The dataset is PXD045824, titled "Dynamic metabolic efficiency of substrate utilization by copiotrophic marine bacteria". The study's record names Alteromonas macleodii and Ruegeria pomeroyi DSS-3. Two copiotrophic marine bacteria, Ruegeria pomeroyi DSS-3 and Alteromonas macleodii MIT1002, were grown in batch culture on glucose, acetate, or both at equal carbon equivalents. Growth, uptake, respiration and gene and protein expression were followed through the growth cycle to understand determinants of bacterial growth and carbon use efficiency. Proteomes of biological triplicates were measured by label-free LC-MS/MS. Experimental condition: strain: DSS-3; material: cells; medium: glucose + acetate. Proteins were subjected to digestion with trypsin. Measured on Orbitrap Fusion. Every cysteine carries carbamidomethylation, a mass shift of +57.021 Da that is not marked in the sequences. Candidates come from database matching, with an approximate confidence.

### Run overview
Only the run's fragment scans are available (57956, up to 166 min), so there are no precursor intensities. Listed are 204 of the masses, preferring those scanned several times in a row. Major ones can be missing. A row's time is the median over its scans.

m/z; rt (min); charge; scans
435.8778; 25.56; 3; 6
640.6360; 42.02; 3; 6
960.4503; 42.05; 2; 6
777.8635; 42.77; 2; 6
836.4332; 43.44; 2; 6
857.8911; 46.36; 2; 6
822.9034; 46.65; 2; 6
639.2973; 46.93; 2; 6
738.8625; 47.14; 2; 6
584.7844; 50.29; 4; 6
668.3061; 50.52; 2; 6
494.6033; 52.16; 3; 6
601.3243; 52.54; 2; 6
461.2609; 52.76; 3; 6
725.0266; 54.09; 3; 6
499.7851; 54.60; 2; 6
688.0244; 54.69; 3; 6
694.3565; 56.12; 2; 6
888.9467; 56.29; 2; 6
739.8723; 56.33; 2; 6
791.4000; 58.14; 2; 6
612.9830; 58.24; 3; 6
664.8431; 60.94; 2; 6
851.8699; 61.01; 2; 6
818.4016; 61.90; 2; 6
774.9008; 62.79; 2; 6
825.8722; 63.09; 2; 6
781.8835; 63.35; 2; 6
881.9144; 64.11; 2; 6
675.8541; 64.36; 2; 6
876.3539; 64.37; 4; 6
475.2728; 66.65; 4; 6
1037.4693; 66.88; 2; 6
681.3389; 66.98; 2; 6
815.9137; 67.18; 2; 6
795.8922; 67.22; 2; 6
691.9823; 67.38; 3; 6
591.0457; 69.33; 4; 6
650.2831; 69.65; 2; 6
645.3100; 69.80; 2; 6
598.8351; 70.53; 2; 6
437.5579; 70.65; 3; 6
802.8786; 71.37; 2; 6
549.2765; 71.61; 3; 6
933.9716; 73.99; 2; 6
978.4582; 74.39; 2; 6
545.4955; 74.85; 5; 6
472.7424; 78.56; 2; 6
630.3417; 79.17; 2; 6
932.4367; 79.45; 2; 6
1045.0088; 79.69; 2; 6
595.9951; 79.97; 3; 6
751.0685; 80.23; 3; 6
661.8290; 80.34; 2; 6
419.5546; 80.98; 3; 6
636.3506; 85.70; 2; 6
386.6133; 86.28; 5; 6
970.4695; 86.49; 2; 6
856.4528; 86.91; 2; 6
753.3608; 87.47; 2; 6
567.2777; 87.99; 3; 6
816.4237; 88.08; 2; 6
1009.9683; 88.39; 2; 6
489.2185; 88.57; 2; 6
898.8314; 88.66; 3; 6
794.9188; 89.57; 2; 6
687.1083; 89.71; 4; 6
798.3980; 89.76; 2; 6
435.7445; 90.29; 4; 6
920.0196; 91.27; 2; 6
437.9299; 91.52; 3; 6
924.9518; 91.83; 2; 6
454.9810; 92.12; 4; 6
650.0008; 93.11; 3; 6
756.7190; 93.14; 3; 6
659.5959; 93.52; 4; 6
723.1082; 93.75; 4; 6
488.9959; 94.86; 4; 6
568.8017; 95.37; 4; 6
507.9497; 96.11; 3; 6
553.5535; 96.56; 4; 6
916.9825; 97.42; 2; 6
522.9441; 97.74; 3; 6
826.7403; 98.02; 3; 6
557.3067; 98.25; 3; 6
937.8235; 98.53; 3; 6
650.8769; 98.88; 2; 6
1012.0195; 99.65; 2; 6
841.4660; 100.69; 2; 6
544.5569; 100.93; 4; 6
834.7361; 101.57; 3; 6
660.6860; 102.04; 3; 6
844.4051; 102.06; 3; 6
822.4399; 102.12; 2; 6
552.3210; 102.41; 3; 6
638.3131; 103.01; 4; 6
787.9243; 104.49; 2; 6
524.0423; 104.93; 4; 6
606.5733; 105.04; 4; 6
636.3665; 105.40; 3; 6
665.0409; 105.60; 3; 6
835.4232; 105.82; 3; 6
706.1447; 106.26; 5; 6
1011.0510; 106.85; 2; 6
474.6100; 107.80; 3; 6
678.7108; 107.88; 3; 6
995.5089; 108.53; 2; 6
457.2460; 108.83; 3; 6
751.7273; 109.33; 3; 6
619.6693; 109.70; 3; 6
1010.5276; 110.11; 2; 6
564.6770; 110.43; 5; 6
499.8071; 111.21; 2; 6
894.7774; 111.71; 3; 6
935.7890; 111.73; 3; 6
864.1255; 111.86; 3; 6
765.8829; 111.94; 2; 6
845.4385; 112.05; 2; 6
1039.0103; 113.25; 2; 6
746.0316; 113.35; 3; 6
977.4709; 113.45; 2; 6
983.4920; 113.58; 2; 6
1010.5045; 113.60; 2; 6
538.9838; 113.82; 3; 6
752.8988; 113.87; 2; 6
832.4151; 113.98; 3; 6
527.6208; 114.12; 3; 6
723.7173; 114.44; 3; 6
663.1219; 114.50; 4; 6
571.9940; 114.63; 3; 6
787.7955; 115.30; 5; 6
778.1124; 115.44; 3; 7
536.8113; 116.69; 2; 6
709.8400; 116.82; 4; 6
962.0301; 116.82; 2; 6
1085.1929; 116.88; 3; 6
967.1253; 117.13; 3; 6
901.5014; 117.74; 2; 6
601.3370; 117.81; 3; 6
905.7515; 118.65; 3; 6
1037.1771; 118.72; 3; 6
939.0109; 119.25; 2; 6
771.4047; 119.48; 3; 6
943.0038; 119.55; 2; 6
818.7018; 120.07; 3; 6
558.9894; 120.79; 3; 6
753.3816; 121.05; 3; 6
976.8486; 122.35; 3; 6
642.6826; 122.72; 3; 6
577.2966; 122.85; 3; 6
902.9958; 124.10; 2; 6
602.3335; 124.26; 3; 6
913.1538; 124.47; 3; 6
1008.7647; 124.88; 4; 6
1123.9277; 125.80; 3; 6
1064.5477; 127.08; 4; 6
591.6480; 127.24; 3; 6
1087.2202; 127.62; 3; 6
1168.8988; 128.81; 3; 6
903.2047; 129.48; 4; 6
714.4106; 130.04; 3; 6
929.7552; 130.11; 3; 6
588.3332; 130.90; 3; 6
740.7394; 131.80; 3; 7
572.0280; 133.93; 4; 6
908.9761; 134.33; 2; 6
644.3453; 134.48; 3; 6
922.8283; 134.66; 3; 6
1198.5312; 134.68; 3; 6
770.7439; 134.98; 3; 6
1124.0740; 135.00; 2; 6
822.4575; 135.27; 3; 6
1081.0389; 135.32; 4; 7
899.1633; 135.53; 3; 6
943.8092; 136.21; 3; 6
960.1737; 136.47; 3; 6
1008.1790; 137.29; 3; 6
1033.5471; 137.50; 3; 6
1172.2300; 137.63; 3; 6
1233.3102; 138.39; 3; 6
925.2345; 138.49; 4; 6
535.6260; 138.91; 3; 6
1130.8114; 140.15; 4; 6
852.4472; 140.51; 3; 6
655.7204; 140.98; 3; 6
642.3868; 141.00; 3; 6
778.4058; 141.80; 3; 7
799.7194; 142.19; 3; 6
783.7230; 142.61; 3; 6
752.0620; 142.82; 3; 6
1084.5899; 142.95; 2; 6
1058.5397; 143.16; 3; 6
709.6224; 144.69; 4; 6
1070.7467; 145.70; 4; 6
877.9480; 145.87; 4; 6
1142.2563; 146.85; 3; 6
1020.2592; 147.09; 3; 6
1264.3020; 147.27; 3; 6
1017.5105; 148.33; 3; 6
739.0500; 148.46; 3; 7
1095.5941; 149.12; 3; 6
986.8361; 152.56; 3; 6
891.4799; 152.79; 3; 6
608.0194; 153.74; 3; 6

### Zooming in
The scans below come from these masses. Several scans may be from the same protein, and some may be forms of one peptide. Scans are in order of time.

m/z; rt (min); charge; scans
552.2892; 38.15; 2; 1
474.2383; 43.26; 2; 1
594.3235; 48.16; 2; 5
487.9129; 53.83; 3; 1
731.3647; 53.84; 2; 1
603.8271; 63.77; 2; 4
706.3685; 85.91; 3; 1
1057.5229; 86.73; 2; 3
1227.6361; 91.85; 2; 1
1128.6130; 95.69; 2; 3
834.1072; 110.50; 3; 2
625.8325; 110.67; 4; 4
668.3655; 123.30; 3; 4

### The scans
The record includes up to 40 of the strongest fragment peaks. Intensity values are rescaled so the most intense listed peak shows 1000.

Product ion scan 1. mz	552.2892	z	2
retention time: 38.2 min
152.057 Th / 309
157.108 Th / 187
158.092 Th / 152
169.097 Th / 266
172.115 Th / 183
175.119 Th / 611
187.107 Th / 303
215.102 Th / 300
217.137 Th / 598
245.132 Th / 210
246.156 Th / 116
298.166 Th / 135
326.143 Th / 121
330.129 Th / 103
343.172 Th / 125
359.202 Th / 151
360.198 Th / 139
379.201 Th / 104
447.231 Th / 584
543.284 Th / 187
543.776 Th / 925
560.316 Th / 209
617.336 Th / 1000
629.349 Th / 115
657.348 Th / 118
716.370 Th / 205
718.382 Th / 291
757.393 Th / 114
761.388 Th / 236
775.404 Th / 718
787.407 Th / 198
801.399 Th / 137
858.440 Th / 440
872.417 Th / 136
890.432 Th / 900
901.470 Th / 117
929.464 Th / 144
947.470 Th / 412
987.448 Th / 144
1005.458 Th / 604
Peptide matches:
#1 RWGASVSGQR | confident, 99%
Source protein: PQQ enzyme repeat family protein (SPO2329, Q5LR03)
Peak annotations: [(543.78, "precursor-NH3++"), (175.12, "y1+"), (447.23, "y4+"), (947.47, "y9+"), (761.39, "y8+"), (157.11, "y1-H2O+"), (543.28, "precursor-H2O++"), (158.09, "y1-NH3+"), (929.46, "b9+"), (360.20, "y3+"), (801.40, "b8+"), (343.17, "y3-NH3+"), (657.35, "b6+"), (901.47, "a9+"), (629.35, "a6+")]
Likely co-fragmented peptide: MLAATQQPSR [z=2] - b2+ 245.13, y3+ 359.20, y6+ 716.37, y7+ 787.41, y8+ 858.44

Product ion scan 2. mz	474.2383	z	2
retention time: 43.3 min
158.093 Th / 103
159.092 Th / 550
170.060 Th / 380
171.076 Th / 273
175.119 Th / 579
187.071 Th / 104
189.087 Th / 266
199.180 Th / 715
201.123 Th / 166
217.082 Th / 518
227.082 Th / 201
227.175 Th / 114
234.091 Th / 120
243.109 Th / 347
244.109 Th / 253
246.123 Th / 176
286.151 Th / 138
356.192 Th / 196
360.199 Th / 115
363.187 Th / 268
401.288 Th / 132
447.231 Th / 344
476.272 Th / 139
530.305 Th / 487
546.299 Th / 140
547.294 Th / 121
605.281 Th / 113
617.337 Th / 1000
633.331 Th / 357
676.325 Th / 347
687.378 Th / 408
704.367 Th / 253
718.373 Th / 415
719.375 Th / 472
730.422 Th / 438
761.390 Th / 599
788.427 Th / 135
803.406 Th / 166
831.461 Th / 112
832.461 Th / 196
Relative to scan 1, the neutral mass is about 156.10 Da lighter. The peaks in common include that scan's y1+, y3+, y4+ and y8+.
Peptide matches:
#1 WGASVSGQR | confident, 99%
Source protein: PQQ enzyme repeat family protein (SPO2329, Q5LR03)
Peak annotations: [(761.39, "y8+"), (175.12, "y1+"), (159.09, "Imm-W"), (633.33, "y6+"), (447.23, "y4+"), (704.37, "y7+"), (244.11, "b2+"), (546.30, "y5+"), (286.15, "y2-NH3+"), (360.20, "y3+"), (158.09, "y1-NH3+")]
Likely co-fragmented peptide: IINQLSEK [z=2] - b2+ 227.18, y3+ 363.19, y4+ 476.27, y6+ 718.37, y7+ 831.46

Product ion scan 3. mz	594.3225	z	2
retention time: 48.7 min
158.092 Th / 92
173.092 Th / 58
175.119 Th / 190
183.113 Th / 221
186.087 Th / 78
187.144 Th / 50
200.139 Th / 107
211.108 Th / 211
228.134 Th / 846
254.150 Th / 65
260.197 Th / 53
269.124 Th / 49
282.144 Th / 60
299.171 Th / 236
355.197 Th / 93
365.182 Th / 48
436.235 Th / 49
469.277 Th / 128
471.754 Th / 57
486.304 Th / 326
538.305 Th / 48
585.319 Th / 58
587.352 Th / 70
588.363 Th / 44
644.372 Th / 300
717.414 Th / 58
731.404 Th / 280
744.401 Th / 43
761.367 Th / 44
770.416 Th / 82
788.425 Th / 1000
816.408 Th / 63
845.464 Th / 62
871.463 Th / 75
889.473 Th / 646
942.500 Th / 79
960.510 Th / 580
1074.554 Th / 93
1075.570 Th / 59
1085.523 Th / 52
Peptide matches:
#1 LNATGSGTPTIR | confident, 99%
Source protein: PQQ enzyme repeat family protein (SPO2329, Q5LR03)
Peak annotations: [(788.43, "y8+"), (228.13, "b2+"), (889.47, "y9+"), (960.51, "y10+"), (486.30, "y4+"), (644.37, "y6+"), (731.40, "y7+"), (299.17, "b3+"), (211.11, "b2-NH3+"), (175.12, "y1+"), (469.28, "y4-NH3+"), (200.14, "a2+"), (1074.55, "y11+"), (158.09, "y1-NH3+"), (770.42, "y8-H2O+"), (942.50, "y10-H2O+"), (186.09, "NA internal"), (871.46, "y9-H2O+"), (587.35, "y5+"), (282.14, "b3-NH3+"), (173.09, "AT internal"), (585.32, "precursor-H2O++"), (471.75, "y10-H2O++"), (436.24, "y9-H2O++")]

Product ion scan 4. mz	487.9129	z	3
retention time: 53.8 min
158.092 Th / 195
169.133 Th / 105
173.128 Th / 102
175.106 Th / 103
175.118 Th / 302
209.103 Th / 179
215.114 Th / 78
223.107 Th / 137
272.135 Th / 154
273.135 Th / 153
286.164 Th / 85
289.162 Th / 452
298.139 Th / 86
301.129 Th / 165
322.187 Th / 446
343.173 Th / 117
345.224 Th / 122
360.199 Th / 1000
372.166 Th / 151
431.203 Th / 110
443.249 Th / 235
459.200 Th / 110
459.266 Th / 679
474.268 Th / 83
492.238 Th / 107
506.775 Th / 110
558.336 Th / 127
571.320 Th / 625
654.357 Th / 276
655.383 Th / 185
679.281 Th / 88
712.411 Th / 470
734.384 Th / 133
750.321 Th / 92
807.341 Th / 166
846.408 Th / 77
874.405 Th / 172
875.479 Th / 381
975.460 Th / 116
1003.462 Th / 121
Peptide matches:
#1 GASYAHYGPVVAGGR | confident, 99%
Source protein: PQQ enzyme repeat family protein (SPO2329, Q5LR03)
Peak annotations: [(360.20, "y4+"), (459.27, "y5+"), (712.41, "y8+"), (289.16, "y3+"), (875.48, "y9+"), (175.12, "y1+"), (158.09, "y1-NH3+"), (655.38, "y7+"), (209.10, "AH internal"), (807.34, "b8+"), (301.13, "HY internal"), (272.14, "y3-NH3+"), (273.14, "HY-CO internal"), (372.17, "YAH internal"), (558.34, "y6+"), (1003.46, "b10+"), (343.17, "y4-NH3+"), (459.20, "SYAH internal"), (506.78, "y10++"), (750.32, "b7+"), (215.11, "y2-NH3+")]

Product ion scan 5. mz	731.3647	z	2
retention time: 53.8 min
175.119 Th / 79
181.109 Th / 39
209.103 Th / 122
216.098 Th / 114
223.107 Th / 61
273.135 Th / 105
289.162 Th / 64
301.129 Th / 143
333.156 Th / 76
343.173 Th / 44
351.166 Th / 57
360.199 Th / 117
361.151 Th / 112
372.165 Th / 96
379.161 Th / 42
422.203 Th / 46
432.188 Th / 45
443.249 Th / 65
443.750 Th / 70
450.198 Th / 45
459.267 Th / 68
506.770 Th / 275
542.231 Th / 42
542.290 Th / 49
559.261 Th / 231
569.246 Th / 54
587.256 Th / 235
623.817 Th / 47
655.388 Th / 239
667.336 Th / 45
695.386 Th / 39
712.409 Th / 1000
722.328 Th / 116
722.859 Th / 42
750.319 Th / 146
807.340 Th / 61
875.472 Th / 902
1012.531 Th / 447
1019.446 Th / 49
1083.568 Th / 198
Same neutral mass as scan 4, at another charge and at about the same time. Recurring here: scan 4's y1+, y3+, y4+, y5+, y7+, y8+, y9+ and y10++.
Peptide matches:
#1 GASYAHYGPVVAGGR | confident, 99%
Source protein: PQQ enzyme repeat family protein (SPO2329, Q5LR03)
Peak annotations: [(712.41, "y8+"), (875.47, "y9+"), (1012.53, "y10+"), (506.77, "y10++"), (655.39, "y7+"), (587.26, "b6+"), (559.26, "a6+"), (1083.57, "y11+"), (750.32, "b7+"), (301.13, "HY internal"), (209.10, "AH internal"), (360.20, "y4+"), (722.33, "a7+"), (216.10, "b3+"), (361.15, "b4-H2O+"), (273.14, "HY-CO internal"), (372.17, "YAH internal"), (175.12, "y1+"), (459.27, "y5+"), (289.16, "y3+"), (807.34, "b8+"), (351.17, "a4+"), (569.25, "b6-H2O+"), (542.29, "y11++"), (623.82, "y12++"), (422.20, "a5+"), (450.20, "b5+"), (432.19, "b5-H2O+"), (667.34, "y13++"), (343.17, "y4-NH3+"), (379.16, "b4+"), (181.11, "AH-CO internal"), (695.39, "y8-NH3+")]

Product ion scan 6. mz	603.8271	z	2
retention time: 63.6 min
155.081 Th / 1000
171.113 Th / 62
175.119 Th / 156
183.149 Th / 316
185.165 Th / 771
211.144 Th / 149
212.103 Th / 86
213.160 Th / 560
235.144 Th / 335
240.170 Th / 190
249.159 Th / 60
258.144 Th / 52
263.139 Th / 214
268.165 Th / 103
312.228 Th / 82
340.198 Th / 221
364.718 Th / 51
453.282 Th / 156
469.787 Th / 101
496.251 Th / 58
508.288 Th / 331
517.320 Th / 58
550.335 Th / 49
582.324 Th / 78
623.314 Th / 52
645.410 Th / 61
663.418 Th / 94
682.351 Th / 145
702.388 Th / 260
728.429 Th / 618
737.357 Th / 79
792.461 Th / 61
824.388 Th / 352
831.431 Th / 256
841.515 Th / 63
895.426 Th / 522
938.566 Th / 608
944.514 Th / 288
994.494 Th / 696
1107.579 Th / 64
Peptide matches:
#1 VIVASNDGYLR | confident, 99%
Source protein: PQQ enzyme repeat family protein (SPO2329, Q5LR03)
Peak annotations: [(185.17, "a2+"), (994.49, "y9+"), (213.16, "b2+"), (895.43, "y8+"), (824.39, "y7+"), (508.29, "y4+"), (175.12, "y1+"), (312.23, "b3+"), (737.36, "y6+"), (1107.58, "y10+"), (171.11, "VA internal"), (623.31, "y5+"), (258.14, "VAS internal")]
Likely co-fragmented peptide: GPIPLPNKIEK [z=2] - b2+ 155.08, b3+ 268.17, y6+ 728.43, y7+ 841.52, y8+ 938.57

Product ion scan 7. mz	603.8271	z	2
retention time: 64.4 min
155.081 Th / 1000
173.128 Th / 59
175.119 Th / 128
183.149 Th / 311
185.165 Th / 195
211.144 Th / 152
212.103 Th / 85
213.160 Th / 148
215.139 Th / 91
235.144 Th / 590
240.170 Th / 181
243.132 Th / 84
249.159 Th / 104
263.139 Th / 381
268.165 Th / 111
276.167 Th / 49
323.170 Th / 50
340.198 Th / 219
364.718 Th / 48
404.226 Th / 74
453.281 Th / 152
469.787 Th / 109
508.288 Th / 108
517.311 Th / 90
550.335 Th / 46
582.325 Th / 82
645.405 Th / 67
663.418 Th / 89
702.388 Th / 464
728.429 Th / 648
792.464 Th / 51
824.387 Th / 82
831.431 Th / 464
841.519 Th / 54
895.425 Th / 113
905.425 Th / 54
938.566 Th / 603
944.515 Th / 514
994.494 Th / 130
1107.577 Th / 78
Same precursor as scan 6. The peaks in common include that scan's b2+, y1+, y4+, y7+, y8+, y9+ and y10+.
Peptide matches:
#1 VIVASNDGYLR | fairly confident, 90%
Source protein: PQQ enzyme repeat family protein (SPO2329, Q5LR03)
Peak annotations: [(185.17, "a2+"), (213.16, "b2+"), (994.49, "y9+"), (175.12, "y1+"), (895.43, "y8+"), (508.29, "y4+"), (824.39, "y7+"), (1107.58, "y10+")]
Likely co-fragmented peptide: VYLEGQLQTR [z=2] - b2+ 263.14, y2+ 276.17, y3+ 404.23, y4+ 517.31, y6+ 702.39, y7+ 831.43, y8+ 944.52

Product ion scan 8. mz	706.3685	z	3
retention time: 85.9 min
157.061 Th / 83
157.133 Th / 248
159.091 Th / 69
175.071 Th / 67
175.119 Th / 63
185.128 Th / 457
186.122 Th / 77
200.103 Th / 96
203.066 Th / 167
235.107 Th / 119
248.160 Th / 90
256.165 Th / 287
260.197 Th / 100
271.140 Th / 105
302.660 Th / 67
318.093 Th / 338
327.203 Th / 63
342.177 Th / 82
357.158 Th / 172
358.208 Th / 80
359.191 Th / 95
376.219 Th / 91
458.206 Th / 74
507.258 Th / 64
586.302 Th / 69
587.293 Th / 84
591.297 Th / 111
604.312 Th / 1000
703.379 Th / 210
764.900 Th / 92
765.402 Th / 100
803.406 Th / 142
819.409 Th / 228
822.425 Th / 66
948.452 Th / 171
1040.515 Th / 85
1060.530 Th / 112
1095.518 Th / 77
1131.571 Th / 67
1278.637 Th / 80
Peptide matches: not identified
Seems to contain ions of: IAAAQAEGKFADEIVPMQTK [z=3] - b2+ 185.13, y2+ 248.16, b3+ 256.17, b4+ 327.20, y3+ 376.22, y4+ 507.26, y5+ 604.31, y6+ 703.38, y9+ 1060.53, y10+ 1131.57, y11+ 1278.64

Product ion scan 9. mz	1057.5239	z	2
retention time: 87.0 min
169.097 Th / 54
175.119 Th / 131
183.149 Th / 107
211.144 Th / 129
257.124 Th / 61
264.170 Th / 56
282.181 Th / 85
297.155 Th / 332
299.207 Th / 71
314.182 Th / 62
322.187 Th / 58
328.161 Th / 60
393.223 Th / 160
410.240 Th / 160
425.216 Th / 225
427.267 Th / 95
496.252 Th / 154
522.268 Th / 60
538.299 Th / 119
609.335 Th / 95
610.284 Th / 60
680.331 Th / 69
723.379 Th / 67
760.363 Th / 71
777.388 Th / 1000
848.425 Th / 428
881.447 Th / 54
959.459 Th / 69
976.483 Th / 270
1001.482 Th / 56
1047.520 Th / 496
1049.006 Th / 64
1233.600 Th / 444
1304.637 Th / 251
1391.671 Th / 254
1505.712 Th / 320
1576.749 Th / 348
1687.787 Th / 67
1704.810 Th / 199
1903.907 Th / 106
Peptide matches:
#1 LPAQQANSAWAQAPGTEAFR | confident, 99%
Source protein: PQQ enzyme repeat family protein (SPO2329, Q5LR03)
Peak annotations: [(777.39, "y7+"), (1047.52, "y10+"), (1233.60, "y11+"), (848.43, "y8+"), (1576.75, "y15+"), (297.16, "PAQ internal"), (1505.71, "y14+"), (976.48, "y9+"), (1391.67, "y13+"), (1304.64, "y12+"), (425.22, "PAQQ internal"), (1704.81, "y16+"), (393.22, "y3+"), (410.24, "b4+"), (496.25, "PAQQA internal"), (175.12, "y1+"), (211.14, "b2+"), (538.30, "b5+"), (183.15, "a2+"), (1903.91, "y18+"), (609.34, "b6+"), (282.18, "b3+"), (760.36, "y7-NH3+"), (959.46, "y9-NH3+"), (680.33, "y6+"), (723.38, "b7+"), (1687.79, "y16-NH3+"), (1049.01, "precursor-NH3++"), (257.12, "QQ internal"), (522.27, "y4+"), (328.16, "AQQ internal"), (322.19, "y2+"), (264.17, "b3-H2O+"), (881.45, "b9+"), (169.10, "PA internal")]

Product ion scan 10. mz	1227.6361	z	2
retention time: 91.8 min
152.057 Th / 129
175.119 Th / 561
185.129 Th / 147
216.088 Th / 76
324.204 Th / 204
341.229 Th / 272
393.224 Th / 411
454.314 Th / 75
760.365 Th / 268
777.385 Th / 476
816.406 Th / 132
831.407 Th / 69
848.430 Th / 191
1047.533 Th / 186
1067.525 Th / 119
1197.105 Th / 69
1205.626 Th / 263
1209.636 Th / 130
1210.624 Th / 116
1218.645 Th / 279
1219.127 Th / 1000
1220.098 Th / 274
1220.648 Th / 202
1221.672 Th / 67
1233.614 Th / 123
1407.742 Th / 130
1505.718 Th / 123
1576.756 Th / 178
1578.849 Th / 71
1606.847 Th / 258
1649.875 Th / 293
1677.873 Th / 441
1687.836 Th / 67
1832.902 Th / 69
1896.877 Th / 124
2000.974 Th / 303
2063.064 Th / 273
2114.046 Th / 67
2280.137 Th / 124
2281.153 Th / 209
Relative to scan 9, the neutral mass is about 340.22 Da heavier. The peaks in common include that scan's y1+, y3+, y7+, y8+, y10+, y11+, y14+ and y15+. Moved by the same mass: that scan's b9+ to 1221.67 (b12+ here).
Peptide matches:
#1 AIRLPAQQANSAWAQAPGTEAFR | confident, 99%
Source protein: PQQ enzyme repeat family protein (SPO2329, Q5LR03)
Peak annotations: [(1219.13, "precursor-NH3++"), (175.12, "y1+"), (777.39, "y7+"), (1677.87, "b16+"), (393.22, "y3+"), (2000.97, "y19+"), (1218.65, "precursor-H2O++"), (341.23, "b3+"), (760.37, "y7-NH3+"), (1606.85, "b15+"), (2281.15, "b22+ M+1"), (324.20, "b3-NH3+"), (848.43, "y8+"), (1047.53, "y10+"), (1576.76, "y15+"), (185.13, "b2+"), (1407.74, "b13+"), (2280.14, "b22+"), (1505.72, "y14+"), (1233.61, "y11+"), (454.31, "b4+"), (1578.85, "a15+"), (1832.90, "y17+"), (831.41, "y8-NH3+"), (2114.05, "y20+"), (1221.67, "b12+")]

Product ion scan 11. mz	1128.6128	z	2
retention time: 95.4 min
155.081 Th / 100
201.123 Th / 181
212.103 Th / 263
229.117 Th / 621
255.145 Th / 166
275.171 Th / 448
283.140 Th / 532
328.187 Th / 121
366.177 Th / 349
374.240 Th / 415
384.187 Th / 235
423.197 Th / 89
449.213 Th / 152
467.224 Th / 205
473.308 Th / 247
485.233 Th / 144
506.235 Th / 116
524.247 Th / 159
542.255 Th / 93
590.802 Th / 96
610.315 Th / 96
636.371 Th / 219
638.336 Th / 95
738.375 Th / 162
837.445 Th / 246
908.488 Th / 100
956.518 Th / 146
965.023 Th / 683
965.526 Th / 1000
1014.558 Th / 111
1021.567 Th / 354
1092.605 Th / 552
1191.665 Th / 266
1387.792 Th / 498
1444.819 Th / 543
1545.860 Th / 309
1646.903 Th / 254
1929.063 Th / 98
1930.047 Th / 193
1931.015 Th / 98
Peptide matches:
#1 VEVPGGATTGPVVAGNTLYVVGAK | confident, 99%
Source protein: PQQ enzyme repeat family protein (SPO2329, Q5LR03)
Peak annotations: [(965.53, "y21++ M+1"), (965.02, "y21++"), (229.12, "b2+"), (1092.61, "y11+"), (1444.82, "y15+"), (283.14, "PGGA internal"), (1387.79, "y14+"), (275.17, "y3+"), (374.24, "y4+"), (1021.57, "y10+"), (1545.86, "y16+"), (1191.67, "y12+"), (212.10, "PGG internal"), (1646.90, "y17+"), (473.31, "y5+"), (384.19, "PGGAT internal"), (636.37, "y6+"), (201.12, "a2+"), (956.52, "y21-NH3++"), (485.23, "PGGATT internal"), (328.19, "b3+"), (1014.56, "y22++"), (155.08, "PG internal"), (610.32, "b7+")]

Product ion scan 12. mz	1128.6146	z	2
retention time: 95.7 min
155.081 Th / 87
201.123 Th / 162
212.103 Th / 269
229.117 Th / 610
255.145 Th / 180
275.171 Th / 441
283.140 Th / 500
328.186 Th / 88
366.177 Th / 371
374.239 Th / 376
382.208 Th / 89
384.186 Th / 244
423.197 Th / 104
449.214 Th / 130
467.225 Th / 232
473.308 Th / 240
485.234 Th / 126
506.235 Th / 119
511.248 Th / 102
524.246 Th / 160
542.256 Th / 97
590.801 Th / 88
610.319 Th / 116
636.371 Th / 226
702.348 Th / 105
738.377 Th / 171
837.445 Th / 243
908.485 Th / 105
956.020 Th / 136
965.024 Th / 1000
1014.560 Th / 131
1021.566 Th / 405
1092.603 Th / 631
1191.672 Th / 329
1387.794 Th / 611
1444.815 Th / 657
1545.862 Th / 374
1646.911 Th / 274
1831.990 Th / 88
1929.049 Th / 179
The same precursor as scan 11 and at about the same time. Recurring here: scan 11's y11+, y12+, y14+, y15+, y16+, y17+, y21++ and y22++.
Peptide matches:
#1 VEVPGGATTGPVVAGNTLYVVGAK | confident, 99%
Source protein: PQQ enzyme repeat family protein (SPO2329, Q5LR03)
Peak annotations: [(965.02, "y21++"), (1444.82, "y15+"), (1092.60, "y11+"), (1387.79, "y14+"), (229.12, "b2+"), (283.14, "PGGA internal"), (275.17, "y3+"), (1021.57, "y10+"), (374.24, "y4+"), (1545.86, "y16+"), (1191.67, "y12+"), (1646.91, "y17+"), (212.10, "PGG internal"), (384.19, "PGGAT internal"), (473.31, "y5+"), (636.37, "y6+"), (1929.05, "y21+"), (201.12, "a2+"), (956.02, "y21-H2O++"), (1014.56, "y22++"), (485.23, "PGGATT internal"), (610.32, "b7+"), (328.19, "b3+"), (1831.99, "y20+"), (155.08, "PG internal")]

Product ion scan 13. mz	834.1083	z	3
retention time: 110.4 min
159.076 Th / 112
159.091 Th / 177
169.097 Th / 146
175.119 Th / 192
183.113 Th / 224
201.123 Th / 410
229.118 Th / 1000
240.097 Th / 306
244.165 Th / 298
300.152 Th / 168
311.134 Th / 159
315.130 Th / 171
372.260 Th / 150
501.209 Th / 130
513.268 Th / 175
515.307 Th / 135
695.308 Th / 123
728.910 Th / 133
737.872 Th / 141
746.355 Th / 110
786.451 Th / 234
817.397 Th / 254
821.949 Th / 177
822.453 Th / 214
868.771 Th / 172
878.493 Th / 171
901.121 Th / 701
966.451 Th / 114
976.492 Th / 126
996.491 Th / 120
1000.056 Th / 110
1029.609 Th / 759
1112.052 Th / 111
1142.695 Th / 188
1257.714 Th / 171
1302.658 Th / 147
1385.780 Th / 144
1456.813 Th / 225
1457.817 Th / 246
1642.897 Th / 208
Peptide matches:
#1 LDASDGSVIWAQDLPGFIKDKPK | confident, 99%
Source protein: PQQ enzyme repeat family protein (SPO2329, Q5LR03)
Peak annotations: [(229.12, "b2+"), (1029.61, "y9+"), (201.12, "a2+"), (244.17, "y2+"), (1457.82, "y13+ M+1"), (1456.81, "y13+"), (822.45, "y14++ M+1"), (1642.90, "y14+"), (1142.70, "y10+"), (159.09, "Imm-W"), (821.95, "y14++"), (1257.71, "y11+"), (878.49, "y15++"), (315.13, "AQD internal"), (300.15, "b3+"), (372.26, "y3+"), (1385.78, "y12+"), (515.31, "y9++"), (728.91, "y13++"), (501.21, "WAQD internal"), (159.08, "AS internal"), (1000.06, "y18++")]

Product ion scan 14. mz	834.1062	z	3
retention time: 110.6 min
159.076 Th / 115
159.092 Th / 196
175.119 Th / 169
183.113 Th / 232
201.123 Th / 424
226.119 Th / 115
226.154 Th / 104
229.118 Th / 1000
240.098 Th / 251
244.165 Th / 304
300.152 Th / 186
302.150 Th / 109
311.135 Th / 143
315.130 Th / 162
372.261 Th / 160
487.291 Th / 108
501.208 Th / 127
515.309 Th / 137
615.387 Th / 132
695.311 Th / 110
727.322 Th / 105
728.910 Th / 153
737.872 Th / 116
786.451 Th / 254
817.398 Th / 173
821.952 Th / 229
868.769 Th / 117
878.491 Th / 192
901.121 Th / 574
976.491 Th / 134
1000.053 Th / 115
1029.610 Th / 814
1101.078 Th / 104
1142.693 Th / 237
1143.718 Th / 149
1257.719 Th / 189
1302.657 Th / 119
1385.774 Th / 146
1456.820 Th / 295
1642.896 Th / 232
Same precursor as scan 13 and at about the same time. The peaks in common include scan 13's y11+, y12+, y13+, y13++, y14+, y14++, y15++ and y18++.
Peptide matches:
#1 LDASDGSVIWAQDLPGFIKDKPK | confident, 99%
Source protein: PQQ enzyme repeat family protein (SPO2329, Q5LR03)
Peak annotations: [(229.12, "b2+"), (1029.61, "y9+"), (201.12, "a2+"), (244.17, "y2+"), (1456.82, "y13+"), (1142.69, "y10+"), (1642.90, "y14+"), (821.95, "y14++"), (159.09, "Imm-W"), (878.49, "y15++"), (1257.72, "y11+"), (300.15, "b3+"), (315.13, "AQD internal"), (372.26, "y3+"), (728.91, "y13++"), (1385.77, "y12+"), (515.31, "y9++"), (615.39, "y5+"), (501.21, "WAQD internal"), (1000.05, "y18++"), (159.08, "AS internal"), (302.15, "PGF internal"), (487.29, "y4+"), (727.32, "b8-H2O+"), (226.15, "y2-H2O+"), (1101.08, "y20++")]

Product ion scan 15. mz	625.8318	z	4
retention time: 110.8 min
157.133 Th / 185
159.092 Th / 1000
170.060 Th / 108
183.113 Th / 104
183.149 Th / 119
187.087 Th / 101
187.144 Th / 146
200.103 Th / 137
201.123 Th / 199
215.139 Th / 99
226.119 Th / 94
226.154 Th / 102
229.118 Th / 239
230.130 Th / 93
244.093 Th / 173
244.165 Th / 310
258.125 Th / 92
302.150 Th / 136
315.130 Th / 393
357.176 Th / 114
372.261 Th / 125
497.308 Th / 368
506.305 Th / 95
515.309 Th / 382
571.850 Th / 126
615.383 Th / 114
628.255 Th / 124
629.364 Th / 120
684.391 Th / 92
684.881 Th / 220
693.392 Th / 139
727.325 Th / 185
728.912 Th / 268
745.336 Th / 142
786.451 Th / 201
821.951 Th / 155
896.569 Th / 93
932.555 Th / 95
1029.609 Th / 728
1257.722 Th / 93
The same neutral mass as scan 14, at another charge and at about the same time. The peaks in common include scan 14's y2+, y3+, y5+, y9+, y9++, y11+, y13++ and y14++.
Peptide matches:
#1 LDASDGSVIWAQDLPGFIKDKPK | confident, 99%
Source protein: PQQ enzyme repeat family protein (SPO2329, Q5LR03)
Peak annotations: [(159.09, "Imm-W"), (1029.61, "y9+"), (315.13, "AQD internal"), (515.31, "y9++"), (244.17, "y2+"), (728.91, "y13++"), (229.12, "b2+"), (684.88, "y12-NH3++"), (201.12, "a2+"), (727.33, "b8-H2O+"), (244.09, "QD internal"), (821.95, "y14++"), (745.34, "b8+"), (693.39, "y12++"), (200.10, "AQ internal"), (302.15, "PGF internal"), (571.85, "y10++"), (372.26, "y3+"), (628.26, "b7-H2O+"), (629.36, "y11++"), (357.18, "QDL internal"), (615.38, "y5+"), (226.15, "y2-H2O+"), (506.31, "y9-H2O++"), (932.56, "y8+"), (230.13, "WA-CO internal"), (1257.72, "y11+"), (258.13, "WA internal"), (684.39, "y12-H2O++")]

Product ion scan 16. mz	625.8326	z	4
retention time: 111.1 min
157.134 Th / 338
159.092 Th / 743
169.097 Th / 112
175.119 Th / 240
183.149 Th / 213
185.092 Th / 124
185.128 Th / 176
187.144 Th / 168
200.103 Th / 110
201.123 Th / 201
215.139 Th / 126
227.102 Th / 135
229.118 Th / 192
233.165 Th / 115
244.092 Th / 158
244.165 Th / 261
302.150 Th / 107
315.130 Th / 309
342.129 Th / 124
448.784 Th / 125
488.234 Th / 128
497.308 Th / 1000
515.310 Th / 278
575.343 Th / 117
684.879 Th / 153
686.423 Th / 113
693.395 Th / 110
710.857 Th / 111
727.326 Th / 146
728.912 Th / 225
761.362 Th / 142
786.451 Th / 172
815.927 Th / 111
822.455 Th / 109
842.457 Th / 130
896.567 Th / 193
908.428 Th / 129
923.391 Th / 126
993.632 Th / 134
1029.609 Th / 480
The same neutral mass as scan 13, at another charge. Shared peaks include that scan's b2+, y2+, y9+, y9++ and y13++.
Peptide matches:
#1 LDASDGSVIWAQDLPGFIKDKPK | tentative, 60%
Source protein: PQQ enzyme repeat family protein (SPO2329, Q5LR03), if the peptide is right
Peak annotations: [(159.09, "Imm-W"), (1029.61, "y9+"), (315.13, "AQD internal"), (515.31, "y9++"), (244.17, "y2+"), (728.91, "y13++"), (201.12, "a2+"), (229.12, "b2+"), (684.88, "y12-NH3++"), (727.33, "b8-H2O+"), (693.40, "y12++"), (302.15, "PGF internal")]

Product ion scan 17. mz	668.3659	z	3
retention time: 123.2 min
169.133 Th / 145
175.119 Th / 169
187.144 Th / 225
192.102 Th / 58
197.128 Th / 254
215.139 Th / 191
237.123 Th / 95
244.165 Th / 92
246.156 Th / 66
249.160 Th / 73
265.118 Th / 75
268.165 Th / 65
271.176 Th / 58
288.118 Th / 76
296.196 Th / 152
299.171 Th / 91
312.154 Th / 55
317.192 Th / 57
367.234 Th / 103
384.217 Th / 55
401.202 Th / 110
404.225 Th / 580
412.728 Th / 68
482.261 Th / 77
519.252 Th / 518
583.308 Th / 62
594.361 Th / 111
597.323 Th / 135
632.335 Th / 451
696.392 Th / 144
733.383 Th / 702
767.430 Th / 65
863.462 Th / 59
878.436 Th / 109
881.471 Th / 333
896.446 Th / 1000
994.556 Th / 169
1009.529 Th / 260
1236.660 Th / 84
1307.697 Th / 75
Peptide matches:
#1 ITADPVVAGGLIYTLDSAAR | confident, 99%
Source protein: PQQ enzyme repeat family protein (SPO2329, Q5LR03)
Peak annotations: [(896.45, "y8+"), (733.38, "y7+"), (404.23, "y4+"), (519.25, "y5+"), (632.34, "y6+"), (881.47, "b10+"), (1009.53, "y9+"), (197.13, "b2-H2O+"), (187.14, "a2+"), (215.14, "b2+"), (994.56, "b11+"), (175.12, "y1+"), (296.20, "PVV internal"), (696.39, "b7+"), (597.32, "b6+"), (401.20, "b4+"), (878.44, "y8-H2O+"), (367.23, "PVVA internal"), (237.12, "YT-CO internal"), (299.17, "AGGL internal"), (1236.66, "y12+"), (288.12, "TAD internal"), (265.12, "YT internal"), (1307.70, "y13+"), (246.16, "y2+"), (767.43, "b8+"), (268.17, "b3-H2O+"), (863.46, "b10-H2O+"), (317.19, "y3+"), (312.15, "DPV internal")]

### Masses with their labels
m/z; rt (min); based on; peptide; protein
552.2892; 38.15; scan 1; RWGASVSGQR; PQQ enzyme repeat family protein (Q5LR03)
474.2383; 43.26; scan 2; WGASVSGQR; PQQ enzyme repeat family protein (Q5LR03)
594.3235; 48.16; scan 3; LNATGSGTPTIR; PQQ enzyme repeat family protein (Q5LR03)
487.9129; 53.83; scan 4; GASYAHYGPVVAGGR; PQQ enzyme repeat family protein (Q5LR03)
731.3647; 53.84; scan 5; GASYAHYGPVVAGGR; PQQ enzyme repeat family protein (Q5LR03)
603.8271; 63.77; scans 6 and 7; VIVASNDGYLR; PQQ enzyme repeat family protein (Q5LR03)
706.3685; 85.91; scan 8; unassigned; -
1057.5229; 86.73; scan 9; LPAQQANSAWAQAPGTEAFR; PQQ enzyme repeat family protein (Q5LR03)
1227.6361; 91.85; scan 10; AIRLPAQQANSAWAQAPGTEAFR; PQQ enzyme repeat family protein (Q5LR03)
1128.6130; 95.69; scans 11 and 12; VEVPGGATTGPVVAGNTLYVVGAK; PQQ enzyme repeat family protein (Q5LR03)
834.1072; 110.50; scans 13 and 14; LDASDGSVIWAQDLPGFIKDKPK; PQQ enzyme repeat family protein (Q5LR03)
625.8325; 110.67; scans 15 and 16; LDASDGSVIWAQDLPGFIKDKPK; PQQ enzyme repeat family protein (Q5LR03)
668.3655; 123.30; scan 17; ITADPVVAGGLIYTLDSAAR; PQQ enzyme repeat family protein (Q5LR03)

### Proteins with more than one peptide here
- Scans 1, 2, 3, 4, 5, 6, 7, 9, 10, 11, 12, 13, 14, 15 and 17: 10 peptides of PQQ enzyme repeat family protein (SPO2329, Q5LR03). These scans cover residues 39-61, 89-108, 171-182, 251-260, 332-354, 357-382 and 395-418 of its 425 residues. Scan 16 may belong here too.